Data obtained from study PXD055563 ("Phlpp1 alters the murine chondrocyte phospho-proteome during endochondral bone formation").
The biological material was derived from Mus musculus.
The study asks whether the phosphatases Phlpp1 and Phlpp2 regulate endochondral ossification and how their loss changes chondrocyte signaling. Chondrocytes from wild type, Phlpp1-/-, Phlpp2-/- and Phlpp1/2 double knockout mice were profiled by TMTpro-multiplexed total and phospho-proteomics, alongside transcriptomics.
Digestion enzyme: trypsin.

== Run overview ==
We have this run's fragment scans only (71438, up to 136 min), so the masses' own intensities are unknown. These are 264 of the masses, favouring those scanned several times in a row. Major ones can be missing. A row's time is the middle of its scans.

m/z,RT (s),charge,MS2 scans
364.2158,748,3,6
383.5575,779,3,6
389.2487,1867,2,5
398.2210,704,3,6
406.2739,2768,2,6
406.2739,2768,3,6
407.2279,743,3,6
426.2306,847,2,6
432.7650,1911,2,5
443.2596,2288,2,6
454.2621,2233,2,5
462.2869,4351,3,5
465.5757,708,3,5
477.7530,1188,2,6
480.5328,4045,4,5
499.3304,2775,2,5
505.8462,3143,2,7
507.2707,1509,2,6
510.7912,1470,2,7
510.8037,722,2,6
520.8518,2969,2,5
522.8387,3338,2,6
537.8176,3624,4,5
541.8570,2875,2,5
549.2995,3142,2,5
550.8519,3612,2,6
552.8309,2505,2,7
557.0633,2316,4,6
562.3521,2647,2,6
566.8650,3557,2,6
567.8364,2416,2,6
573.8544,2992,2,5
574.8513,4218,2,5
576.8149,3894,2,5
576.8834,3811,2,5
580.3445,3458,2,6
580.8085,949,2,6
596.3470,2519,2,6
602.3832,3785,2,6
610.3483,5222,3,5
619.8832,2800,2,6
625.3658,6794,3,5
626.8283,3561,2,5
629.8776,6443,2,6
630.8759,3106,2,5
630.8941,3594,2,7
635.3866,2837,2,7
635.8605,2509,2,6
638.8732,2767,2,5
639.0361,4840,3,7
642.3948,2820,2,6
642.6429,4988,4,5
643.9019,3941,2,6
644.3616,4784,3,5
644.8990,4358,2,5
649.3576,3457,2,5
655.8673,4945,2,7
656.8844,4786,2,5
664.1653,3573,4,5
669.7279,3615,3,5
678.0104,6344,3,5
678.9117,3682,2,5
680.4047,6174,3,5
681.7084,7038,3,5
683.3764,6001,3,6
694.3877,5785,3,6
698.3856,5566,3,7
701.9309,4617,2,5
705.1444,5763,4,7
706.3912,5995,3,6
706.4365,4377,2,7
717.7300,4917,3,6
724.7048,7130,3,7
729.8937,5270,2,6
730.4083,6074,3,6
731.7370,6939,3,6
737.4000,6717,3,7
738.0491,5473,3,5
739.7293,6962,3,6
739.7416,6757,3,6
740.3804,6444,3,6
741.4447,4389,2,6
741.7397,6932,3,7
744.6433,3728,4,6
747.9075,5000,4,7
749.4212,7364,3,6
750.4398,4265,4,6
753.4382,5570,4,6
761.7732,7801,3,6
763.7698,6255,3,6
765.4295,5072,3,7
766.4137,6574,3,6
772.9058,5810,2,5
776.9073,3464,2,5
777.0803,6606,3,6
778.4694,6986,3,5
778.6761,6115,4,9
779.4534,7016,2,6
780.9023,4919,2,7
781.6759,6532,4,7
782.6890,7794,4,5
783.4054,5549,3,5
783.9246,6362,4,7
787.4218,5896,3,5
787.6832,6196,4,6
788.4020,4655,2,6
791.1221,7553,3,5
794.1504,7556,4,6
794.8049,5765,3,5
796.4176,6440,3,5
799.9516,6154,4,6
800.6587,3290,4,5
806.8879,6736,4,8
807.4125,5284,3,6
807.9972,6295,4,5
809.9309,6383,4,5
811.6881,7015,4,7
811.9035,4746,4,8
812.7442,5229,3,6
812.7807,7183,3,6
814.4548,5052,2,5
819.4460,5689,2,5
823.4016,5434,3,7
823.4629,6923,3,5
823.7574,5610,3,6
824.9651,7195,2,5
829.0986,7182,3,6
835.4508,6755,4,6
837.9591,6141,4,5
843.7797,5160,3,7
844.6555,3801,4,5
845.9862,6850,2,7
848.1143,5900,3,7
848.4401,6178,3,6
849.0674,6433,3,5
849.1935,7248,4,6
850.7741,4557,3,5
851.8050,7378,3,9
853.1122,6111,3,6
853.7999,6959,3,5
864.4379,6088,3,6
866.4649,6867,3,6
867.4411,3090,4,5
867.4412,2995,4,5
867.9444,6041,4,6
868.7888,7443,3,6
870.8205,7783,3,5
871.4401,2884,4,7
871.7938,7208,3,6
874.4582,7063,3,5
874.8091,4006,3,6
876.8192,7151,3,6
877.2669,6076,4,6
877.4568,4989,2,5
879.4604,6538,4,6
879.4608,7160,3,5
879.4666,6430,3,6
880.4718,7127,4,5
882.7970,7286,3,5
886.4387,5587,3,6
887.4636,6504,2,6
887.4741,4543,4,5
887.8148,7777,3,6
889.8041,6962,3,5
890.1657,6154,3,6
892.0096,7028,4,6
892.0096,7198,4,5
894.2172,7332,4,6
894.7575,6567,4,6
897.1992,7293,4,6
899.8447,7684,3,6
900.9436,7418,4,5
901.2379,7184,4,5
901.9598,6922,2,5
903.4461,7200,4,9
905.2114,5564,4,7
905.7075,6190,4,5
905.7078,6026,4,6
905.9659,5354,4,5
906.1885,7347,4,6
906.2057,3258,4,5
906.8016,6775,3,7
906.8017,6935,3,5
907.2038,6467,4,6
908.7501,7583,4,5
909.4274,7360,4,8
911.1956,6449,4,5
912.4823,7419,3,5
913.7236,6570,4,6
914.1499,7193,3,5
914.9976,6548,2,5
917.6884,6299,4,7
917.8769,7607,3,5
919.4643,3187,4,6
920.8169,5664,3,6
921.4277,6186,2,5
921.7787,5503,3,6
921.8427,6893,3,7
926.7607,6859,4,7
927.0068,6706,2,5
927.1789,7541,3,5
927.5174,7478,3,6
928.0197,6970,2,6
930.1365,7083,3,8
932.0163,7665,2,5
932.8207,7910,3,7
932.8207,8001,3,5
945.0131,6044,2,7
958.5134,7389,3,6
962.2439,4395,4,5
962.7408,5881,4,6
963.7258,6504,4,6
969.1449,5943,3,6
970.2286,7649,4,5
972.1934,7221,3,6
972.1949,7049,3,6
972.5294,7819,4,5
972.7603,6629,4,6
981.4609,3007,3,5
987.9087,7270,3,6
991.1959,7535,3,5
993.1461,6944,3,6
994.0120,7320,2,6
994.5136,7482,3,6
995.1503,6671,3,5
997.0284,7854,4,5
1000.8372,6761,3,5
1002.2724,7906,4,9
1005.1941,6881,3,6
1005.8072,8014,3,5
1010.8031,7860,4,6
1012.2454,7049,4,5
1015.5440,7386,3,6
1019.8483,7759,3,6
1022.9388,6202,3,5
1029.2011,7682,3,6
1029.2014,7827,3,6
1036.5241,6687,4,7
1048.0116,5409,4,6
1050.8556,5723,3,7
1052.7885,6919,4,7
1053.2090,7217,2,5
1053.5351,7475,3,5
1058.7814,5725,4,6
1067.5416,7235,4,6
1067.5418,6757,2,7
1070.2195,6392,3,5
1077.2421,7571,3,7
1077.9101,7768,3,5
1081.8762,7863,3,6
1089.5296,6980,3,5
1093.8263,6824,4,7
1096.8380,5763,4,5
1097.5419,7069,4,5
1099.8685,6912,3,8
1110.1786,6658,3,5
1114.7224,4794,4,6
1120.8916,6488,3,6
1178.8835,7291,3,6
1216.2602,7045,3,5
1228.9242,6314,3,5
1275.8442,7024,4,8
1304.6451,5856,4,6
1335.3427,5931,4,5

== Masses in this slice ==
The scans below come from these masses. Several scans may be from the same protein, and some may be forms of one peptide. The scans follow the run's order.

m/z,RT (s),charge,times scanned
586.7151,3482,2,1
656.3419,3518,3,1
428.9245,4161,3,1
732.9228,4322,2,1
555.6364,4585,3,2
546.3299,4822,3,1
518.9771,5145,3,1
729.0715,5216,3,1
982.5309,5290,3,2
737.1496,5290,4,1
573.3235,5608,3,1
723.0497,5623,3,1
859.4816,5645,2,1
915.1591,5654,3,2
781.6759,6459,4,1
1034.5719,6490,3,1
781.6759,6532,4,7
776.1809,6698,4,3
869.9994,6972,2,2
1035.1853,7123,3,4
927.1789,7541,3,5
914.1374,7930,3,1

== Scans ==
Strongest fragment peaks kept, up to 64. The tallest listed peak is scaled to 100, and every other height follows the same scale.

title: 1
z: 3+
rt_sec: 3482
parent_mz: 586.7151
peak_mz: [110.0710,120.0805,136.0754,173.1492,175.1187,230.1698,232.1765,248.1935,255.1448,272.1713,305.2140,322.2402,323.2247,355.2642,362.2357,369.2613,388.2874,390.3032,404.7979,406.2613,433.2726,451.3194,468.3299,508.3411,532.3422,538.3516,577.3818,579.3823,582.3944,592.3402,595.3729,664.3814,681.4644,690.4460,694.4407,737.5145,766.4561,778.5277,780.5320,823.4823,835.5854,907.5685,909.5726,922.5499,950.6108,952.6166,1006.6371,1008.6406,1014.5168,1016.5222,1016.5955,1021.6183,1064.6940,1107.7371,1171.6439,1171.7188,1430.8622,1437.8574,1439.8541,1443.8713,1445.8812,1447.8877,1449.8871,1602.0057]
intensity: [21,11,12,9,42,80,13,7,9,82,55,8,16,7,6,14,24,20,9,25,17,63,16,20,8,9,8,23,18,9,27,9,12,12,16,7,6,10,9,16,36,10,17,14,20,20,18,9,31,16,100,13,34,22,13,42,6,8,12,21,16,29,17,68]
Fragment annotation: 451.3194 -> y1 +K(+304.21) | 538.3516 -> y2 +S | 595.3729 -> y3 +G | 694.4407 -> y4 +V | 823.4823 -> y5 +E | 922.5499 -> y6 +V | 1021.6183 -> y7 +V | 737.5145 -> b1 +(+304.21)-K(+304.21) | 369.2613 -> b1++ | 468.3299 -> b3++ +VV | 1064.6940 -> b4 +E | 305.2140 -> whole tag
Candidate: (+304.21)-K(+304.21)VVEVGSK(+304.21)
How sure: very high, 99%
From: Pyruvate kinase PKM (Pkm, P52480)

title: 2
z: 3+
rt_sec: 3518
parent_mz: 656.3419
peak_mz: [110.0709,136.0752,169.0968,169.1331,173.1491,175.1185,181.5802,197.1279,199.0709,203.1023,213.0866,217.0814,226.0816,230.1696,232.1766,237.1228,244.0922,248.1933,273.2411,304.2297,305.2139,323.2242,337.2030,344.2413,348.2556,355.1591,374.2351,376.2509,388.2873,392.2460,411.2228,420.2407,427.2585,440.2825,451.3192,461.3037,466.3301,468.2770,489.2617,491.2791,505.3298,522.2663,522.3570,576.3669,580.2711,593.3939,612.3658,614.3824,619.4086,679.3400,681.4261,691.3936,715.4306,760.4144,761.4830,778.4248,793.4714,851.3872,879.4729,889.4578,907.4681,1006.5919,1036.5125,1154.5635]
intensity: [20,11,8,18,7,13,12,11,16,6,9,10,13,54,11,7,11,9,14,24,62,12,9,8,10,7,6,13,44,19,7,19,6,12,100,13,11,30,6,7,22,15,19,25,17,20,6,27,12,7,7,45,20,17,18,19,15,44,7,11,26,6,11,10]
Fragment annotation: 451.3192 -> y1 +K(+304.21) | 614.3824 -> y2 +Y | 715.4306 -> y3 +T | 392.2460 -> b1 +(+304.21)-S | 505.3298 -> b2 +I | 576.3669 -> b3 +A | 691.3936 -> b4 +D | 778.4248 -> b5 +S | 907.4681 -> b6 +E | 1036.5125 -> b7 +E | 522.2663 -> y6-NH3++ | 760.4144 -> b5-H2O | 889.4578 -> b6-H2O | 879.4729 -> a6 | 136.0752 -> immonium Y | 305.2139 -> whole tag
Candidate: (+304.21)-SIADSEESETYK(+304.21)
How sure: very high, 99%
From: Replication termination factor 2 (Rtf2, Q99K95)

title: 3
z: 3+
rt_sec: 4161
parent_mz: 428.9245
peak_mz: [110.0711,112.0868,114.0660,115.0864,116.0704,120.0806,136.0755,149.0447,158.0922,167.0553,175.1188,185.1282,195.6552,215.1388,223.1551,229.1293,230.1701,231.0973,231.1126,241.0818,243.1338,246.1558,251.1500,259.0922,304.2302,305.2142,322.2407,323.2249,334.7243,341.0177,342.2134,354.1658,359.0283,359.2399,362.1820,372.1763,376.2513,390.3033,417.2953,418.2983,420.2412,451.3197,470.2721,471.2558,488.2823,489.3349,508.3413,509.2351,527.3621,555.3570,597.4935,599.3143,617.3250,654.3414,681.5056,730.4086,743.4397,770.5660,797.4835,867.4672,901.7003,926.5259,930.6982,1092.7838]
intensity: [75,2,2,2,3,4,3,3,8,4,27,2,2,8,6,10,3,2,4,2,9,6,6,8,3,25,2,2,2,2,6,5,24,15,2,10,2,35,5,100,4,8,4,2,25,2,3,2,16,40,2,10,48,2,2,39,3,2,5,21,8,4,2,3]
Fragment annotation: 175.1188 -> y1 +R | 246.1558 -> y2 +A | 359.2399 -> y3 +L | 488.2823 -> y4 +E | 617.3250 -> y5 +E | 730.4086 -> y6 +L | 867.4672 -> y7 +H | 418.2983 -> b1 +(+304.21)-I | 555.3570 -> b2 +H | 334.7243 -> b3++ +L | 797.4835 -> b4 +E | 926.5259 -> b5 +E | 158.0922 -> y1-NH3 | 229.1293 -> y2-NH3 | 342.2134 -> y3-NH3 | 470.2721 -> y4-H2O | 471.2558 -> y4-NH3 | 599.3143 -> y5-H2O | 390.3033 -> a1 | 527.3621 -> a2 | 185.1282 -> int LA | 215.1388 -> int LE-CO | 223.1551 -> int HL-CO | 231.0973 -> int EE-CO | 241.0818 -> int EE-H2O | 243.1338 -> int LE | 251.1500 -> int HL | 259.0922 -> int EE | 354.1658 -> int LEE-H2O | 372.1763 -> int LEE | 509.2351 -> int HLEE | 110.0711 -> immonium H | 112.0868 -> immonium R-NH3 | 305.2142 -> whole tag
Candidate: (+304.21)-IHLEELAR
How sure: very high, 99%
From: Xaa-Pro dipeptidase (Pepd, Q11136)

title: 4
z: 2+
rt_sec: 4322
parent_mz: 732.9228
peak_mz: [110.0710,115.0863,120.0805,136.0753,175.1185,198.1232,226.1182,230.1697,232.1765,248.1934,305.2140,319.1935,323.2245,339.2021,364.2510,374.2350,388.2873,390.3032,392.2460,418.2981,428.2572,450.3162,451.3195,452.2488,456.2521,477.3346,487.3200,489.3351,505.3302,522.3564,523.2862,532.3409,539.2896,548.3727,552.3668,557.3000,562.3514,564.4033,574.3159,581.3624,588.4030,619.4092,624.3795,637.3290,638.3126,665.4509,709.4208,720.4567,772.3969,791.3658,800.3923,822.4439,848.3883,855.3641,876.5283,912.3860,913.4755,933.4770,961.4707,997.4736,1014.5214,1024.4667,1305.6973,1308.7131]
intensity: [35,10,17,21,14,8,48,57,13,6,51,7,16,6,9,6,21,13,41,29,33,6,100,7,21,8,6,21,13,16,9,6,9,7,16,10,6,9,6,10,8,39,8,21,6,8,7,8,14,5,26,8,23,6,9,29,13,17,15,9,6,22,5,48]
Fragment annotation: 451.3195 -> y1 +K(+304.21) | 552.3668 -> y2 +T | 665.4509 -> y3 +L | 452.2488 -> b1 +(+304.21)-M(+15.99) | 637.3290 -> b3 +NA | 800.3923 -> b4 +Y | 913.4755 -> b5 +L | 1014.5214 -> b6 +T | 772.3969 -> a4 | 136.0753 -> immonium Y | 305.2140 -> whole tag
Candidate: (+304.21)-M(+15.99)NAYLTK(+304.21)
How sure: very high, 98%
From: Isoform 4 of Disks large homolog 2 (Dlg2, Q91XM9-4) (or a close relative)
Another precursor seems to contribute: (+304.21)-M(+15.99)ADC(+57.02)GGLPQISQPAK(+304.21) (3+, m/z 733.06): 522.3564 -> y2 | 523.2862 -> b2 | 619.4092 -> y3 | 638.3126 -> b3 | 855.3641 -> b5 | 912.3860 -> b6

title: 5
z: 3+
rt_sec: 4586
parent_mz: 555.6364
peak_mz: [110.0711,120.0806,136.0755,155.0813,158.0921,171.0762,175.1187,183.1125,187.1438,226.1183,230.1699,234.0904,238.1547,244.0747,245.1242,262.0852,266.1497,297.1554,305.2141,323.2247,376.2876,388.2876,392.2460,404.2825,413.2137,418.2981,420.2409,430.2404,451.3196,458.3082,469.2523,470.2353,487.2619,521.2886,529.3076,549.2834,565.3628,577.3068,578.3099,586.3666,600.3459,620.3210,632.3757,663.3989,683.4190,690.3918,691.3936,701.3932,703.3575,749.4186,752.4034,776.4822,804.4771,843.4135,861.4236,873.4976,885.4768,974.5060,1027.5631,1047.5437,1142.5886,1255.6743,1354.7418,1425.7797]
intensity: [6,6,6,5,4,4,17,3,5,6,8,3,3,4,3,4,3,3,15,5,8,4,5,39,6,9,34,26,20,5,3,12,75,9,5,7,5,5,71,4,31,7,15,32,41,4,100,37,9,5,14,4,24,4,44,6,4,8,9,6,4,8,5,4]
Fragment annotation: 175.1187 -> y1 +R | 430.2404 -> y4 +PAS | 487.2619 -> y5 +G | 600.3459 -> y6 +I | 701.3932 -> y7 +T | 861.4236 -> y8 +C(+57.02) | 974.5060 -> y9 +I | 420.2409 -> b1 +(+304.21)-N(+0.98) | 521.2886 -> b2 +T | 578.3099 -> b3 +G | 691.3936 -> b4 +I | 804.4771 -> b5 +I | 158.0921 -> y1-NH3 | 245.1242 -> y2-NH3 | 413.2137 -> y4-NH3 | 469.2523 -> y5-H2O | 470.2353 -> y5-NH3 | 843.4135 -> y8-H2O | 1047.5437 -> b7-H2O | 392.2460 -> a1 | 663.3989 -> a4 | 776.4822 -> a5 | 155.0813 -> int GP | 226.1183 -> int GPA | 234.0904 -> int C(+57.02)T-CO | 244.0747 -> int C(+57.02)T-H2O | 262.0852 -> int C(+57.02)T | 305.2141 -> whole tag
Candidate: (+304.21)-N(+0.98)TGIIC(+57.02)TIGPASR
How sure: very high, 99%
From: Pyruvate kinase PKM (Pkm, P52480)

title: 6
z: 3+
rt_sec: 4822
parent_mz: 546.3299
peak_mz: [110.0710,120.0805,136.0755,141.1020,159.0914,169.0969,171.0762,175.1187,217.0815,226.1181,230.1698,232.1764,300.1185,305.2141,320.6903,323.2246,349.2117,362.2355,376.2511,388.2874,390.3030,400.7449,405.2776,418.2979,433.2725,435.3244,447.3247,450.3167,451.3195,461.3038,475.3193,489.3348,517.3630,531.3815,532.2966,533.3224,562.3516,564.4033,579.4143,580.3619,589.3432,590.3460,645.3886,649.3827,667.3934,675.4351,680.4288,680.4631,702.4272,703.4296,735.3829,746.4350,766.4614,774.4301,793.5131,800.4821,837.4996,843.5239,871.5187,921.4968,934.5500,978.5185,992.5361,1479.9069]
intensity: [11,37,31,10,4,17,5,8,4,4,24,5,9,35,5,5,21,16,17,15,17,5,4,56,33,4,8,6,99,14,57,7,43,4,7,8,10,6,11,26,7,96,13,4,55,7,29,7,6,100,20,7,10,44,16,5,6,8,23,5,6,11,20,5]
Fragment annotation: 451.3195 -> y1 +K(+304.21) | 580.3619 -> y2 +E | 667.3934 -> y3 +S | 766.4614 -> y4 +V | 837.4996 -> y5 +A | 934.5500 -> y6 +P | 376.2511 -> b1 +(+304.21)-A | 475.3193 -> b2 +V | 590.3460 -> b3 +D | 703.4296 -> b4 +L | 800.4821 -> b5 +P | 871.5187 -> b6 +A | 649.3827 -> y3-H2O | 447.3247 -> a2 | 562.3516 -> a3 | 675.4351 -> a4 | 843.5239 -> a6 | 141.1020 -> int PA-CO | 169.0969 -> int PA | 217.0815 -> int SE | 305.2141 -> whole tag
Candidate: (+304.21)-AVDLPAVSEK(+304.21)
How sure: very high, 99%
From: Pyruvate kinase PKM (Pkm, P52480)

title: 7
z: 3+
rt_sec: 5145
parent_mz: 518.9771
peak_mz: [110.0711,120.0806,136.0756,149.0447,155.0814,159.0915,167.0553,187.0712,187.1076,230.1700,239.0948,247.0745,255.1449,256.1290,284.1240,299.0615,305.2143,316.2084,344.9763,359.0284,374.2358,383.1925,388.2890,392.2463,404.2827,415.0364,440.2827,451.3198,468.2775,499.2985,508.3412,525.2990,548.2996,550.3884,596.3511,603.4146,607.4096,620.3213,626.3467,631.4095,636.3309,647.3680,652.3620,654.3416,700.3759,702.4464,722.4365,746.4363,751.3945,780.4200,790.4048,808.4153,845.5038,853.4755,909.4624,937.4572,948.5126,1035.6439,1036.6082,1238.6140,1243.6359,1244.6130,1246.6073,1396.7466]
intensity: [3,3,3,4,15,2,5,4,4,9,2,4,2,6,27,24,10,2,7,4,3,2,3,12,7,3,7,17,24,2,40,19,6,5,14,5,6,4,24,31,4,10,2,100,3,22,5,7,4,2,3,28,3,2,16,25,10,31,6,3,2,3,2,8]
Fragment annotation: 451.3198 -> y1 +K(+304.21) | 508.3412 -> y2 +G | 607.4096 -> y3 +V | 722.4365 -> y4 +D | 853.4755 -> y5 +M | 404.2827 -> b1 +(+304.21)-V | 631.4095 -> b3 +NL | 702.4464 -> b4 +A | 948.5126 -> b6 +MD | 603.4146 -> a3 | 305.2143 -> whole tag
Candidate: (+304.21)-VNLAMDVGK(+304.21)
How sure: very high, 99%
From: Pyruvate kinase PKM (Pkm, P52480)

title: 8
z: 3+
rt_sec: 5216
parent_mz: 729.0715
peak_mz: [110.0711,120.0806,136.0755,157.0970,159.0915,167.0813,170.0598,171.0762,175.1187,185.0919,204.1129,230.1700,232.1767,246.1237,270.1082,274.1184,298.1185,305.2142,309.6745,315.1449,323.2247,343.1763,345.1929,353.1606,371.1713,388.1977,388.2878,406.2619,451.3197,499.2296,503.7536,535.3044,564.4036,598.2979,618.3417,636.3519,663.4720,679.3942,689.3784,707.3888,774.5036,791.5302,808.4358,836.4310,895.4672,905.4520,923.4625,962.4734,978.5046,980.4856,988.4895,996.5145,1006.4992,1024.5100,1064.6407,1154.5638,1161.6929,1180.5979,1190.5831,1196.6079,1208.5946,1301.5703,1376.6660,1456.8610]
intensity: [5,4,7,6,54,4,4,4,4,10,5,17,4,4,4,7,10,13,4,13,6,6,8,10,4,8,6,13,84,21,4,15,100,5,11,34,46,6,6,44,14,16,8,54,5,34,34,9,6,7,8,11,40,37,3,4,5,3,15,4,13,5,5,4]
Fragment annotation: 451.3197 -> y1 +K(+304.21) | 564.4036 -> y2 +L | 663.4720 -> y3 +V | 791.5302 -> y4 +Q | 1064.6407 -> y6 +SW | 1161.6929 -> y7 +P | 406.2619 -> b1 +(+304.21)-T | 535.3044 -> b2 +E | 636.3519 -> b3 +T | 707.3888 -> b4 +A | 836.4310 -> b5 +E | 923.4625 -> b6 +S | 1024.5100 -> b7 +T | 1208.5946 -> b9 +PS | 774.5036 -> y4-NH3 | 618.3417 -> b3-H2O | 689.3784 -> b4-H2O | 905.4520 -> b6-H2O | 1006.4992 -> b7-H2O | 1190.5831 -> b9-H2O | 1376.6660 -> b10-H2O | 679.3942 -> a4 | 808.4358 -> a5 | 895.4672 -> a6 | 996.5145 -> a7 | 1180.5979 -> a9 | 157.0970 -> int PS-CO | 167.0813 -> int PS-H2O | 185.0919 -> int PS | 246.1237 -> int SW-CO | 274.1184 -> int SW | 315.1449 -> int WQ | 353.1606 -> int PSW-H2O | 371.1713 -> int PSW | 499.2296 -> int PSWQ | 598.2979 -> int PSWQV | 159.0915 -> immonium W | 305.2142 -> whole tag
Candidate: (+304.21)-TETAESTPSWQVLK(+304.21)
How sure: very high, 99%
From: Adenosine 3'-phospho 5'-phosphosulfate transporter 1 (Slc35b2, Q91ZN5)

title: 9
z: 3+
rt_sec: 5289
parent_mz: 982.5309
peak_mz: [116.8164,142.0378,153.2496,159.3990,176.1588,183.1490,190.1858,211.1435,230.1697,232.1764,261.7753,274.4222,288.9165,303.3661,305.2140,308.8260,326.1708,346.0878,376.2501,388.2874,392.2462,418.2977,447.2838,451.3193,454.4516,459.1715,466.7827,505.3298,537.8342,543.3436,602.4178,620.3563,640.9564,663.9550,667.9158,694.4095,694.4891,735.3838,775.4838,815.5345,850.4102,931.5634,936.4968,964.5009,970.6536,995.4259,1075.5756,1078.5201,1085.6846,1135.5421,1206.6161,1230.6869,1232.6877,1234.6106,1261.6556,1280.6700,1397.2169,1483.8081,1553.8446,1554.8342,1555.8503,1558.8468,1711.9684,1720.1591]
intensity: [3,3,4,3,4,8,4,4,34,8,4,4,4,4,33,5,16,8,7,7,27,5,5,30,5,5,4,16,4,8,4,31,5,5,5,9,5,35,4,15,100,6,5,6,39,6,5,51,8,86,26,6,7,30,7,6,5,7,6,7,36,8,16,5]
Fragment annotation: 451.3193 -> y1 +K(+304.21) | 970.6536 -> y3 +SK(+304.21) | 1085.6846 -> y4 +D | 543.3436 -> y4++ | 1711.9684 -> y10 | 392.2462 -> b1 +(+304.21)-S | 505.3298 -> b2 +L | 620.3563 -> b3 +D | 735.3838 -> b4 +D | 850.4102 -> b5 +D | 1078.5201 -> b7 +LD | 1135.5421 -> b8 +G | 1234.6106 -> b9 +V | 1206.6161 -> a9 | 183.1490 -> int PL-CO | 211.1435 -> int PL | 326.1708 -> int PLD | 346.0878 -> int DDD | 459.1715 -> int LDDD | 305.2140 -> whole tag
Candidate: (+304.21)-SLDDDLDGVPLDATEDSK(+304.21)K(+304.21)
How sure: very high, 99%
From: U2 snRNP-associated SURP motif-containing protein (U2surp, Q6NV83)

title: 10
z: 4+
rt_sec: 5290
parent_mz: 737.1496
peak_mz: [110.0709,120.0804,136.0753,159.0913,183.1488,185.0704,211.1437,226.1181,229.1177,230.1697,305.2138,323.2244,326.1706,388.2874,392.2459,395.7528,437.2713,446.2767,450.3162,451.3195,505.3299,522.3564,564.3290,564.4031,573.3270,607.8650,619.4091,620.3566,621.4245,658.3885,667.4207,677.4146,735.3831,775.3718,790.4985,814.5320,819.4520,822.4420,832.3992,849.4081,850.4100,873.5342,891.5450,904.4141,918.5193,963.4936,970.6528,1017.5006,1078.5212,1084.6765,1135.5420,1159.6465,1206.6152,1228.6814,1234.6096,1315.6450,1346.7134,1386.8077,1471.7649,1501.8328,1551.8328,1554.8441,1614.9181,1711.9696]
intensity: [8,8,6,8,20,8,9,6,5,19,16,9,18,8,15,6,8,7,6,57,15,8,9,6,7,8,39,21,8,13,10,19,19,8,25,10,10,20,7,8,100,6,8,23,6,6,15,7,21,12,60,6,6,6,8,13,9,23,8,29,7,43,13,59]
Same neutral mass as scan 9, in a different charge state and at about the same time. Shared peaks include scan 9's b4, b5, b7, b8, b9, y1, y3 and y10.
Fragment annotation: 451.3195 -> y1 +K(+304.21) | 970.6528 -> y3 +SK(+304.21) | 607.8650 -> y5++ +ED | 658.3885 -> y6++ +T | 1386.8077 -> y7 +A | 1501.8328 -> y8 +D | 1614.9181 -> y9 +L | 1711.9696 -> y10 +P | 392.2459 -> b1 +(+304.21)-S | 505.3299 -> b2 +L | 620.3566 -> b3 +D | 735.3831 -> b4 +D | 850.4100 -> b5 +D | 963.4936 -> b6 +L | 1078.5212 -> b7 +D | 1135.5420 -> b8 +G | 1234.6096 -> b9 +V | 832.3992 -> b5-H2O | 1206.6152 -> a9 | 183.1488 -> int PL-CO | 211.1437 -> int PL | 229.1177 -> int LD | 326.1706 -> int PLD | 305.2138 -> whole tag
Candidate: (+304.21)-SLDDDLDGVPLDATEDSK(+304.21)K(+304.21)
How sure: very high, 99%
From: U2 snRNP-associated SURP motif-containing protein (U2surp, Q6NV83)
Another precursor seems to contribute: (+304.21)-ATSLLTQSGLASSAPAK(+304.21) (3+, m/z 737.77): 522.3564 -> y2 | 564.3290 -> b3 | 619.4091 -> y3 | 677.4146 -> b4 | 790.4985 -> b5 | 891.5450 -> b6

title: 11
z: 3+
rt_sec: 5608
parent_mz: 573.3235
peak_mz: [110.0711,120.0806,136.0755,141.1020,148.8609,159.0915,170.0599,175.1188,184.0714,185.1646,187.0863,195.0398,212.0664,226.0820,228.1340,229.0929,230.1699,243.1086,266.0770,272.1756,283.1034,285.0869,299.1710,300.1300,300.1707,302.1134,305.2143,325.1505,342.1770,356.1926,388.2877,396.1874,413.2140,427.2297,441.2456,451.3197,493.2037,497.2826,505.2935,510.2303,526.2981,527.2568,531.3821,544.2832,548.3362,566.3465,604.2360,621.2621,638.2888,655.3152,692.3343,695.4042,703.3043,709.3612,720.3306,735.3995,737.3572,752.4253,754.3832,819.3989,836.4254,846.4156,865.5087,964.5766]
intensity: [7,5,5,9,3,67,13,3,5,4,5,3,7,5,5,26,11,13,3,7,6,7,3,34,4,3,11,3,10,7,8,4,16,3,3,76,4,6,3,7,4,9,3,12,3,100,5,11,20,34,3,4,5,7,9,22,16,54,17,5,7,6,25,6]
Fragment annotation: 451.3197 -> y1 +K(+304.21) | 566.3465 -> y2 +D | 752.4253 -> y3 +W | 865.5087 -> y4 +L | 964.5766 -> y5 +V | 229.0929 -> b2 +NN | 300.1300 -> b3 +A | 413.2140 -> b4 +L | 527.2568 -> b5 +N | 655.3152 -> b6 +Q | 754.3832 -> b7 +V | 548.3362 -> y2-H2O | 735.3995 -> y3-NH3 | 212.0664 -> b2-NH3 | 283.1034 -> b3-NH3 | 396.1874 -> b4-NH3 | 510.2303 -> b5-NH3 | 638.2888 -> b6-NH3 | 737.3572 -> b7-NH3 | 836.4254 -> b8-NH3 | 228.1340 -> int LN | 243.1086 -> int NQ | 272.1756 -> int LW-CO | 299.1710 -> int NAL | 300.1707 -> int LW | 302.1134 -> int WD | 342.1770 -> int NQV | 356.1926 -> int LNQ | 427.2297 -> int ALNQ | 441.2456 -> int NQVV | 159.0915 -> immonium W | 305.2143 -> whole tag
Candidate: NNALNQVVLWDK(+304.21)
How sure: very high, 99%
From: Signal peptidase complex subunit 3 (Spcs3, Q6ZWQ7)

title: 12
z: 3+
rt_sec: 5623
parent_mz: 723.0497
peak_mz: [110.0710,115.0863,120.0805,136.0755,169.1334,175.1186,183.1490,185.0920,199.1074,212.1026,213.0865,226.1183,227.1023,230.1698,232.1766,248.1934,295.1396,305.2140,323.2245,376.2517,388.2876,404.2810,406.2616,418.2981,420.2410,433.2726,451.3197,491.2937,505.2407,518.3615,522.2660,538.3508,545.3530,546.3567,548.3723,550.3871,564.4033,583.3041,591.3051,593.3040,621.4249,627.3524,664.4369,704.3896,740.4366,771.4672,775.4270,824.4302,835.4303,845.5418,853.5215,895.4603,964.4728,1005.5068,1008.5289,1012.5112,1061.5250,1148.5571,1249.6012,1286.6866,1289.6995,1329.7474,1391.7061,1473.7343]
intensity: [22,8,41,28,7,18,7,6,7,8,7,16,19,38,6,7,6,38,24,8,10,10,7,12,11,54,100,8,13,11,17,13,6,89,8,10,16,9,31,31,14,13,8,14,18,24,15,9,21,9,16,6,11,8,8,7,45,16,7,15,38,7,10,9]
Fragment annotation: 175.1186 -> y1 +R | 522.2660 -> y4 +PYS | 593.3040 -> y5 +A | 835.4303 -> y7 +LE | 964.4728 -> y8 +E | 1061.5250 -> y9 +P | 1148.5571 -> y10 +S | 1249.6012 -> y11 +T | 433.2726 -> b1 +(+304.21)-Q | 546.3567 -> b2 +L | 771.4672 -> b4 +PQ | 505.2407 -> y4-NH3 | 518.3615 -> a2 | 120.0805 -> immonium F | 136.0755 -> immonium Y | 305.2140 -> whole tag
Candidate: (+304.21)-QLPQFTSPELEAPYSR
How sure: very high, 99%
From: Vacuolar fusion protein MON1 homolog B (Mon1b, Q8BMQ8)

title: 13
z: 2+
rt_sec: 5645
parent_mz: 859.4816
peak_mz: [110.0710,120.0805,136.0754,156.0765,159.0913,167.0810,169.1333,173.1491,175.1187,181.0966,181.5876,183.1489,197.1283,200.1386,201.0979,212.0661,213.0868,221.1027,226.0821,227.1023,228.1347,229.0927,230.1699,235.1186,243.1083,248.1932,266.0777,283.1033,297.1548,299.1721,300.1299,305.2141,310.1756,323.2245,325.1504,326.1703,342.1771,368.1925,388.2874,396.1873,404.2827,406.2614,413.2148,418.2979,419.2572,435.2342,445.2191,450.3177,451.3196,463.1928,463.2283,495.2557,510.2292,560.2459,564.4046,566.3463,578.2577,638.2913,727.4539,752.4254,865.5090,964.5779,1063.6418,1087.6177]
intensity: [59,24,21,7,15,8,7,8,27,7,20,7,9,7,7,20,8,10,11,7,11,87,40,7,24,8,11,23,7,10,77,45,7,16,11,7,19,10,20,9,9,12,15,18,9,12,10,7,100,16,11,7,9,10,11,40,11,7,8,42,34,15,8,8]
The same neutral mass as scan 11, at another charge. Shared peaks include scan 11's b2, b3, b4, y1, y2, y3, y4 and y5.
Fragment annotation: 451.3196 -> y1 +K(+304.21) | 566.3463 -> y2 +D | 752.4254 -> y3 +W | 865.5090 -> y4 +L | 964.5779 -> y5 +V | 1063.6418 -> y6 +V | 229.0927 -> b2 +NN | 300.1299 -> b3 +A | 413.2148 -> b4 +L | 212.0661 -> b2-NH3 | 283.1033 -> b3-NH3 | 396.1873 -> b4-NH3 | 510.2292 -> b5-NH3 | 638.2913 -> b6-NH3 | 201.0979 -> a2 | 200.1386 -> int LN-CO | 228.1347 -> int LN | 243.1083 -> int NQ | 299.1721 -> int NAL | 342.1771 -> int NQV | 159.0913 -> immonium W | 305.2141 -> whole tag
Candidate: NNALNQVVLWDK(+304.21)
How sure: very high, 99%
From: Signal peptidase complex subunit 3 (Spcs3, Q6ZWQ7)

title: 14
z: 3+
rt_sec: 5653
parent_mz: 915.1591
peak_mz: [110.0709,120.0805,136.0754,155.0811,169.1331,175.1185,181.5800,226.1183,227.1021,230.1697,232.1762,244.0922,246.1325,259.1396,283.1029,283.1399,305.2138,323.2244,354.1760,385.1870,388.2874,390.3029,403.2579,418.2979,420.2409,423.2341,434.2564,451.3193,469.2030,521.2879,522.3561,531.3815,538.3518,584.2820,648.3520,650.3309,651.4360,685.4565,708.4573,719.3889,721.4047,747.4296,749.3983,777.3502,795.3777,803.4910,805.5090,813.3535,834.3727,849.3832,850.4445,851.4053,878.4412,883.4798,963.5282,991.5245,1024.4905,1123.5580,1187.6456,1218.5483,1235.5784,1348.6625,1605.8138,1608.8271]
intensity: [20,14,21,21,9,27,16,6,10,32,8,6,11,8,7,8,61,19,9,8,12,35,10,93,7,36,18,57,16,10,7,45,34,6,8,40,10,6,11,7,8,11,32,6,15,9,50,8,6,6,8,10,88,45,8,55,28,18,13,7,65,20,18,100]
Fragment annotation: 451.3193 -> y1 +K(+304.21) | 538.3518 -> y2 +S | 651.4360 -> y3 +L | 708.4573 -> y4 +G | 805.5090 -> y5 +P | 403.2579 -> y5++ | 434.2564 -> b1 +(+304.21)-E | 521.2879 -> b2 +S | 650.3309 -> b3 +E | 749.3983 -> b4 +V | 878.4412 -> b5 +E | 991.5245 -> b6 +L | 1187.6456 -> b8 +PV | 721.4047 -> a4 | 850.4445 -> a5 | 963.5282 -> a6 | 226.1183 -> int PGA | 244.0922 -> int GAD | 283.1399 -> int PGAG | 354.1760 -> int PGAGA | 469.2030 -> int PGAGAD | 305.2138 -> whole tag
Candidate: (+304.21)-ESEVELPVPGAGADGPEPGLSK(+304.21)
How sure: very high, 99%
From: RNA binding protein fox-1 homolog 2 (Rbfox2, Q8BP71)

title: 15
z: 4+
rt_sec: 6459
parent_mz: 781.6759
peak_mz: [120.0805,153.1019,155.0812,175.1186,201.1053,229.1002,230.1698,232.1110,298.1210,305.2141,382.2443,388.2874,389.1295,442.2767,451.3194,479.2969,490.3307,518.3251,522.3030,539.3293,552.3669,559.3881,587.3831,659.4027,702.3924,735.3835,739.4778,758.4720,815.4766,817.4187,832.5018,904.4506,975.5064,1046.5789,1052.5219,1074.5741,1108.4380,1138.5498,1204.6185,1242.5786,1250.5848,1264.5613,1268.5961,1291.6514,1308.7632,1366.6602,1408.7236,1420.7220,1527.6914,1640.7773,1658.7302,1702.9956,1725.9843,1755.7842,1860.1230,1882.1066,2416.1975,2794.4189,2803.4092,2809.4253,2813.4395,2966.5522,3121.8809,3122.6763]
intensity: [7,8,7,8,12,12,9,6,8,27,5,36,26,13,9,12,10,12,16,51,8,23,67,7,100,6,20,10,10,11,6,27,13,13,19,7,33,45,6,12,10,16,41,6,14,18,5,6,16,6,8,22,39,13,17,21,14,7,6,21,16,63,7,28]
Fragment annotation: 451.3194 -> y1 +K(+304.21) | 552.3669 -> y2 +T | 522.3030 -> y7++ | 1882.1066 -> y14 | 735.3835 -> b4 | 1242.5786 -> b9 | 120.0805 -> immonium F | 305.2141 -> whole tag
Candidate: (+304.21)-EATESFASDPILYRPVAVALDTK(+304.21) + a sodium ion in place of a proton (+21.982 Da) (site open)
How sure: very low, 35%
Alternative assignments: something else (moderate, 65%)
From: Pyruvate kinase PKM (Pkm, P52480), if the peptide is right

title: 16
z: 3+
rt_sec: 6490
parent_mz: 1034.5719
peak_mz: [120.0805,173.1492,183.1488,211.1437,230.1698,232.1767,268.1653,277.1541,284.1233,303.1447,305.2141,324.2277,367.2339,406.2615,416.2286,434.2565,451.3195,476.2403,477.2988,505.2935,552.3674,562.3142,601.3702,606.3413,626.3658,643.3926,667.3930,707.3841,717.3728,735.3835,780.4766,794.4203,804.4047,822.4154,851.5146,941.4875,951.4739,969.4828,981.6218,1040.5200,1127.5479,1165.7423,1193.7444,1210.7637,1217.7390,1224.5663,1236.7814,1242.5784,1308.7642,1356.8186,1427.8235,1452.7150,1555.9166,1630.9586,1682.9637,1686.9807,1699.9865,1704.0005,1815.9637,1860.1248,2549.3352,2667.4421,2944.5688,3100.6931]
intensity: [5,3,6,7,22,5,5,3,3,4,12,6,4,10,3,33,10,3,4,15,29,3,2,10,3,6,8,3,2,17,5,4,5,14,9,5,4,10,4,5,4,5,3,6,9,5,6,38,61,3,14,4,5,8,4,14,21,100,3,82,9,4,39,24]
Fragment annotation: 451.3195 -> y1 +K(+304.21) | 552.3674 -> y2 +T | 667.3930 -> y3 +D | 780.4766 -> y4 +L | 851.5146 -> y5 +A | 1217.7390 -> y9 | 1860.1248 -> y14 | 434.2565 -> b1 +(+304.21)-E | 505.2935 -> b2 +A | 606.3413 -> b3 +T | 735.3835 -> b4 +E | 822.4154 -> b5 +S | 969.4828 -> b6 +F | 1040.5200 -> b7 +A | 1127.5479 -> b8 +S | 1242.5784 -> b9 +D | 1452.7150 -> b11 +PI | 1356.8186 -> y10-NH3 | 717.3728 -> b4-H2O | 804.4047 -> b5-H2O | 951.4739 -> b6-H2O | 1224.5663 -> b9-H2O | 406.2615 -> a1 | 477.2988 -> a2 | 707.3841 -> a4 | 794.4203 -> a5 | 941.4875 -> a6 | 183.1488 -> int PI-CO | 211.1437 -> int PI | 268.1653 -> int PVA | 277.1541 -> int LY | 324.2277 -> int PIL | 367.2339 -> int PVAV | 643.3926 -> int PILYR | 120.0805 -> immonium F | 305.2141 -> whole tag
Candidate: (+304.21)-EATESFASDPILYRPVAVALDTK(+304.21)
How sure: very high, 99%
From: Pyruvate kinase PKM (Pkm, P52480)

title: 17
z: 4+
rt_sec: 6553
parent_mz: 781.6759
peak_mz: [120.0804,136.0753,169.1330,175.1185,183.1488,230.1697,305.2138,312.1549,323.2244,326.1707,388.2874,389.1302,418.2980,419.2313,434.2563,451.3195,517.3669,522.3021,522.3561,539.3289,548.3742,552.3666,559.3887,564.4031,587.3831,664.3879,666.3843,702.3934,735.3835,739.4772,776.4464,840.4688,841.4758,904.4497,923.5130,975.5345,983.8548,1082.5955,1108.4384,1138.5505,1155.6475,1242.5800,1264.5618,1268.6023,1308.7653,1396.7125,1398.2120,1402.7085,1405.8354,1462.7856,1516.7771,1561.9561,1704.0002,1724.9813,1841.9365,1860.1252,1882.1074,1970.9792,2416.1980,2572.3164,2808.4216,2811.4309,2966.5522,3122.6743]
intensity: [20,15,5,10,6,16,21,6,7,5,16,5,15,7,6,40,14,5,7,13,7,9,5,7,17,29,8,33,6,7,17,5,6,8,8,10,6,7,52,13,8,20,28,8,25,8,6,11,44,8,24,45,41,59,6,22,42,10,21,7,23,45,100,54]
Fragment annotation: 451.3195 -> y1 +K(+304.21) | 552.3666 -> y2 +T | 522.3021 -> y7++ | 1882.1074 -> y14 | 666.3843 -> y15+++ +D | 434.2563 -> b1 +(+304.21)-E | 735.3835 -> b4 +ATE | 1242.5800 -> b9 | 2572.3164 -> b21 | 120.0804 -> immonium F | 136.0753 -> immonium Y | 305.2138 -> whole tag
Candidate: (+304.21)-EATESFASDPILYRPVAVALDTK(+304.21) and a sodium ion in place of a proton (+21.982 Da), position not fixed by the fragments
How sure: low, 40%
Alternative assignments: something else (low, 60%)
From: Pyruvate kinase PKM (Pkm, P52480), if the peptide is right

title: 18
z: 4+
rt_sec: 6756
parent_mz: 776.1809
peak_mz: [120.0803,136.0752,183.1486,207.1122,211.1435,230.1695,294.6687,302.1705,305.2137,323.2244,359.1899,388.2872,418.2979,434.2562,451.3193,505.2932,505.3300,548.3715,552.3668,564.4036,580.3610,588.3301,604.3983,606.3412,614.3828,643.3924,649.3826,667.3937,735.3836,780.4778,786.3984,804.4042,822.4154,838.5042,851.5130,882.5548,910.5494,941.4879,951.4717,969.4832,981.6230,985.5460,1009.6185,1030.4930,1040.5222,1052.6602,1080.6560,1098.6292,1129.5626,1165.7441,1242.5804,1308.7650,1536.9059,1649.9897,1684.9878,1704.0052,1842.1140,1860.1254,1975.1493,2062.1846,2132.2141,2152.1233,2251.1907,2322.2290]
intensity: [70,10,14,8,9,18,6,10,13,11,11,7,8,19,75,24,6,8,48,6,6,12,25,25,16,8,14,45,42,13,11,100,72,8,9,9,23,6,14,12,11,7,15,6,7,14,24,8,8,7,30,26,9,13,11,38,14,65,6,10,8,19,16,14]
The same neutral mass as scan 16, at another charge, but 4 min later. The peaks in common include scan 16's b7, b9, y1, y2, y3, y4, y5 and y14.
Fragment annotation: 451.3193 -> y1 +K(+304.21) | 552.3668 -> y2 +T | 667.3937 -> y3 +D | 780.4778 -> y4 +L | 851.5130 -> y5 +A | 1536.9059 -> y11 | 1649.9897 -> y12 +L | 1860.1254 -> y14 +PI | 1975.1493 -> y15 +D | 2062.1846 -> y16 +S | 434.2562 -> b1 +(+304.21)-E | 505.2932 -> b2 +A | 606.3412 -> b3 +T | 735.3836 -> b4 +E | 822.4154 -> b5 +S | 969.4832 -> b6 +F | 1040.5222 -> b7 +A | 1242.5804 -> b9 +SD | 2152.1233 -> b17 | 2251.1907 -> b18 +V | 2322.2290 -> b19 +A | 649.3826 -> y3-H2O | 1842.1140 -> y14-H2O | 588.3301 -> b3-H2O | 804.4042 -> b5-H2O | 951.4717 -> b6-H2O | 941.4879 -> a6 | 183.1486 -> int PI-CO | 211.1435 -> int PI | 643.3924 -> int PILYR | 120.0803 -> immonium F | 136.0752 -> immonium Y | 305.2137 -> whole tag
Candidate: (+304.21)-EATESFASDPILYRPVAVALDTK(+304.21)
How sure: very high, 99%
From: Pyruvate kinase PKM (Pkm, P52480)

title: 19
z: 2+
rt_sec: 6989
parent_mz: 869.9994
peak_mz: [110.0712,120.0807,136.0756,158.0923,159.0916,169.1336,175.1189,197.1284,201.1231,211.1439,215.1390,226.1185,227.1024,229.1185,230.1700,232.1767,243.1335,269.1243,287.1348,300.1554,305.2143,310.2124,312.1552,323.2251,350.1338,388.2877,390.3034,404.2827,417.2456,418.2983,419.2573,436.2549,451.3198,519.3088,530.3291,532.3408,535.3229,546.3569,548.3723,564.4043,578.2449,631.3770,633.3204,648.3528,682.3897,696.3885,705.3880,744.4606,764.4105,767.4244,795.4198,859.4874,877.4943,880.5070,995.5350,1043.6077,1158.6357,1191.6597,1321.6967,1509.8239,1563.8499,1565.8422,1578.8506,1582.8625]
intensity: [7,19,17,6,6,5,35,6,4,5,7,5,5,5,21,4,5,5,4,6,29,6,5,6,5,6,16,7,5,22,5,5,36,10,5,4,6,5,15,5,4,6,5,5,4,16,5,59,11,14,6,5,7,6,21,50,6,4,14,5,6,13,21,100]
Fragment annotation: 175.1189 -> y1 +R | 417.2456 -> y3 +IE | 530.3291 -> y4 +L | 631.3770 -> y5 +T | 744.4606 -> y6 +I | 859.4874 -> y7 +D | 1043.6077 -> y9 +AL | 1158.6357 -> y10 +D | 1321.6967 -> y11 +Y | 418.2983 -> b1 +(+304.21)-I | 696.3885 -> b3 +YD | 767.4244 -> b4 +A | 880.5070 -> b5 +L | 995.5350 -> b6 +D | 158.0923 -> y1-NH3 | 287.1348 -> y2-NH3 | 1191.6597 -> b8-H2O | 390.3034 -> a1 | 197.1284 -> int IT-H2O | 201.1231 -> int LD-CO | 215.1390 -> int IT | 229.1185 -> int LD | 243.1335 -> int IE | 300.1554 -> int DAL | 350.1338 -> int YDA | 136.0756 -> immonium Y | 305.2143 -> whole tag
Candidate: (+304.21)-IYDALDITLIER
How sure: very high, 99%
From: Arginine--tRNA ligase, cytoplasmic (Rars1, Q9D0I9)

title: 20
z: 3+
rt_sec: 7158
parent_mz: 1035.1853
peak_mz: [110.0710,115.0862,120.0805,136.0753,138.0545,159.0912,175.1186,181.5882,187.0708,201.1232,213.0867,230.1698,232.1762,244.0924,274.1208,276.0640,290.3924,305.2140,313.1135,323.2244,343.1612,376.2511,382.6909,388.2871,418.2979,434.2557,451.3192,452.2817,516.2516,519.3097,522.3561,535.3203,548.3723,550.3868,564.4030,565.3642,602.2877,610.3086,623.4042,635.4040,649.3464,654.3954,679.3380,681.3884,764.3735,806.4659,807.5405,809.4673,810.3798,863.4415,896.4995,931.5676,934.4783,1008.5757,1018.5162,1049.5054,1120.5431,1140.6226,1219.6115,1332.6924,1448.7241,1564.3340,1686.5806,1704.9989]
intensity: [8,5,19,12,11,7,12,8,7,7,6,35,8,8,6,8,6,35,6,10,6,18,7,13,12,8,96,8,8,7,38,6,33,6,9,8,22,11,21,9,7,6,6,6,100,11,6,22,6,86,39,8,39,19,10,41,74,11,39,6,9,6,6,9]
Fragment annotation: 451.3192 -> y1 +K(+304.21) | 522.3561 -> y2 +A | 623.4042 -> y3 +T | 809.4673 -> y5 +GE | 896.4995 -> y6 +S | 1140.6226 -> y8 +ML | 376.2511 -> b1 +(+304.21)-A | 649.3464 -> b4 +EGS | 764.3735 -> b5 +D | 863.4415 -> b6 +V | 934.4783 -> b7 +A | 1049.5054 -> b8 +N(+0.98) | 1120.5431 -> b9 +A | 1219.6115 -> b10 +V | 1332.6924 -> b11 +L | 187.0708 -> int EG | 201.1232 -> int LS | 244.0924 -> int DGA | 274.1208 -> int C(+57.02)I | 276.0640 -> int DC(+57.02) | 305.2140 -> whole tag
Candidate: (+304.21)-AEGSDVAN(+0.98)AVLDGADC(+57.02)IMLSGETAK(+304.21)
How sure: very high, 99%
From: Pyruvate kinase PKM (Pkm, P52480)

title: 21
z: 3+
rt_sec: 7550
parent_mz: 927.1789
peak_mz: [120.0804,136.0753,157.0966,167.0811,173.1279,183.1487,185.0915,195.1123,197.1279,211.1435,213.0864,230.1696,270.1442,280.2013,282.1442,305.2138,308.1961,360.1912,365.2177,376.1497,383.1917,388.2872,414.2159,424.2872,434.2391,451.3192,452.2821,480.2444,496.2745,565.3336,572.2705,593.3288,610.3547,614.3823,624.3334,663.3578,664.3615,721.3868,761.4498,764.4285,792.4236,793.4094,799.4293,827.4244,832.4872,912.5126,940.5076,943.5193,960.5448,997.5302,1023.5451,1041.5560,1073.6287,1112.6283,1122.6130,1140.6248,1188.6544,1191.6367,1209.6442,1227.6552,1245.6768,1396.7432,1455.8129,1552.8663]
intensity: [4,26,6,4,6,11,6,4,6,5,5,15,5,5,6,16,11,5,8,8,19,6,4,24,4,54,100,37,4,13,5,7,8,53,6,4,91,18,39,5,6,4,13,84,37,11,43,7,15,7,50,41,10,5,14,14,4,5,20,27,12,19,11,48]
Fragment annotation: 451.3192 -> y1 +K(+304.21) | 614.3823 -> y2 +Y | 761.4498 -> y3 +F | 832.4872 -> y4 +A | 960.5448 -> y5 +Q | 1073.6287 -> y6 +L | 1188.6544 -> y7 +D | 1245.6768 -> y8 +G | 1455.8129 -> y10 +PI | 1552.8663 -> y11 +P | 452.2821 -> b1 +(+304.21)-F | 664.3615 -> b3 +PD | 827.4244 -> b4 +Y | 940.5076 -> b5 +L | 1041.5560 -> b6 +T | 1140.6248 -> b7 +V | 1227.6552 -> b8 +S | 943.5193 -> y5-NH3 | 1023.5451 -> b6-H2O | 1122.6130 -> b7-H2O | 1209.6442 -> b8-H2O | 424.2872 -> a1 | 799.4293 -> a4 | 912.5126 -> a5 | 1112.6283 -> a7 | 157.0966 -> int SP-CO | 167.0811 -> int SP-H2O | 183.1487 -> int PI-CO | 185.0915 -> int SP | 195.1123 -> int PP | 211.1435 -> int PI | 213.0864 -> int PD | 282.1442 -> int SPP | 308.1961 -> int PPI | 365.2177 -> int PPIG | 376.1497 -> int PDY | 383.1917 -> int PIGD | 480.2444 -> int PPIGD | 496.2745 -> int PIGDL | 593.3288 -> int PPIGDL | 624.3334 -> int PIGDLQ | 120.0804 -> immonium F | 136.0753 -> immonium Y | 305.2138 -> whole tag
Candidate: (+304.21)-FPDYLTVSPPIGDLQAFYK(+304.21)
How sure: very high, 99%
From: Arginine--tRNA ligase, cytoplasmic (Rars1, Q9D0I9)

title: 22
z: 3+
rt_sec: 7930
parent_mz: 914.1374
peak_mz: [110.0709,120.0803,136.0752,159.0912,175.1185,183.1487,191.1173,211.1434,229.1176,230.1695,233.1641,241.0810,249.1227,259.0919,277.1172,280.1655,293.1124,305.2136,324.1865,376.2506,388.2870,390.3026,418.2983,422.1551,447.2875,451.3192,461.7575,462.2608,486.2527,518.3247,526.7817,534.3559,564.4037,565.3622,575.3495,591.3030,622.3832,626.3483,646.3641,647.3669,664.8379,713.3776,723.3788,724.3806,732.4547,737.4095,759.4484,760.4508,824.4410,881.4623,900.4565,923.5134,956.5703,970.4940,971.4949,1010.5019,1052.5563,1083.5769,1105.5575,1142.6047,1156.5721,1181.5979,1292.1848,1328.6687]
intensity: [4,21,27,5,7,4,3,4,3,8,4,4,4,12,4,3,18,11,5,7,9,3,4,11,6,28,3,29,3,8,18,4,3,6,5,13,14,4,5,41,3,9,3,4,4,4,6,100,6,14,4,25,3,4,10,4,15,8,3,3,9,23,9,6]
Fragment annotation: 451.3192 -> y1 +K(+304.21) | 565.3622 -> y2 +N | 622.3832 -> y3 +G | 737.4095 -> y4 +D | 824.4410 -> y5 +S | 881.4623 -> y6 +G | 1010.5019 -> y7 +E | 376.2506 -> b1 +(+304.21)-A | 447.2875 -> b2 +A | 518.3247 -> b3 +A | 647.3669 -> b4 +E | 760.4508 -> b5 +I | 923.5134 -> b6 +Y | 1052.5563 -> b7 +E | 1181.5979 -> b8 +E | 1328.6687 -> b9 +F | 732.4547 -> a5 | 241.0810 -> int EE-H2O | 249.1227 -> int EF-CO | 259.0919 -> int EE | 277.1172 -> int EF | 293.1124 -> int YE | 422.1551 -> int YEE | 120.0803 -> immonium F | 136.0752 -> immonium Y | 305.2136 -> whole tag
Candidate: (+304.21)-AAAEIYEEFLAAFEGSDGNK(+304.21)
How sure: very high, 99%
From: U2 snRNP-associated SURP motif-containing protein (U2surp, Q6NV83)
Another precursor seems to contribute: (+304.21)-GYTSWAIGLSVADLAESIM(+15.99)K(+304.21) (3+, m/z 912.83): 626.3483 -> b3 | 713.3776 -> b4 | 970.4940 -> b6 | 1083.5769 -> b7

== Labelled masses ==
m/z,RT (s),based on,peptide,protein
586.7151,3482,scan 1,(+304.21)-K(+304.21)VVEVGSK(+304.21),Pkm
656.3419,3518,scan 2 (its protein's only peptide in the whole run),(+304.21)-SIADSEESETYK(+304.21),Rtf2 (rests on one peptide)
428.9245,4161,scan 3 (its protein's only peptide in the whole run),(+304.21)-IHLEELAR,Pepd (rests on one peptide)
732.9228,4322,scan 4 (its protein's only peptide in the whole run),(+304.21)-M(+15.99)NAYLTK(+304.21),Dlg2 (or a close relative) (rests on one peptide)
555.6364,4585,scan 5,(+304.21)-N(+0.98)TGIIC(+57.02)TIGPASR,Pkm
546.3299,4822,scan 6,(+304.21)-AVDLPAVSEK(+304.21),Pkm
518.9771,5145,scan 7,(+304.21)-VNLAMDVGK(+304.21),Pkm
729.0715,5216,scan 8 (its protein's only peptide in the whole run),(+304.21)-TETAESTPSWQVLK(+304.21),Slc35b2 (rests on one peptide)
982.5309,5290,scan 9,(+304.21)-SLDDDLDGVPLDATEDSK(+304.21)K(+304.21),U2surp
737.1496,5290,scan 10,(+304.21)-SLDDDLDGVPLDATEDSK(+304.21)K(+304.21),U2surp
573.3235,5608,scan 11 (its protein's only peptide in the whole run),NNALNQVVLWDK(+304.21),Spcs3 (rests on one peptide)
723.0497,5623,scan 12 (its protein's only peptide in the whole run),(+304.21)-QLPQFTSPELEAPYSR,Mon1b (rests on one peptide)
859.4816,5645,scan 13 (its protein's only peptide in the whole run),NNALNQVVLWDK(+304.21),Spcs3 (rests on one peptide)
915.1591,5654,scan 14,(+304.21)-ESEVELPVPGAGADGPEPGLSK(+304.21),Rbfox2
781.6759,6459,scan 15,"(+304.21)-EATESFASDPILYRPVAVALDTK(+304.21), carrying a sodium ion in place of a proton (+21.982 Da) at an undetermined site (only a guess)","Pkm, if the peptide is right"
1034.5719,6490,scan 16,(+304.21)-EATESFASDPILYRPVAVALDTK(+304.21),Pkm
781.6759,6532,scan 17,"(+304.21)-EATESFASDPILYRPVAVALDTK(+304.21), carrying a sodium ion in place of a proton (+21.982 Da) at an undetermined site (only a guess)","Pkm, if the peptide is right"
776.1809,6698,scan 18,(+304.21)-EATESFASDPILYRPVAVALDTK(+304.21),Pkm
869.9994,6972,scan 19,(+304.21)-IYDALDITLIER,Rars1
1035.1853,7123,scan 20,(+304.21)-AEGSDVAN(+0.98)AVLDGADC(+57.02)IMLSGETAK(+304.21),Pkm
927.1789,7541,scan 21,(+304.21)-FPDYLTVSPPIGDLQAFYK(+304.21),Rars1
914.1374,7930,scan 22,(+304.21)-AAAEIYEEFLAAFEGSDGNK(+304.21),U2surp

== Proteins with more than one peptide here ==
- Scans 1, 5, 6, 7, 16, 18 and 20: 6 peptides of Pyruvate kinase PKM (Pkm, P52480). These scans cover residues 44-56, 93-115, 166-173, 215-224, 343-367 and 490-498 of its 531 residues. Scans 15 and 17 may belong here too.
- Scans 9, 10 and 22: 2 peptides of U2 snRNP-associated SURP motif-containing protein (U2surp, Q6NV83). These scans cover residues 112-131 and 731-749 of its 1029 residues.
- Scans 19 and 21: 2 peptides of Arginine--tRNA ligase, cytoplasmic (Rars1, Q9D0I9). These scans cover residues 256-274 and 322-333 of its 660 residues.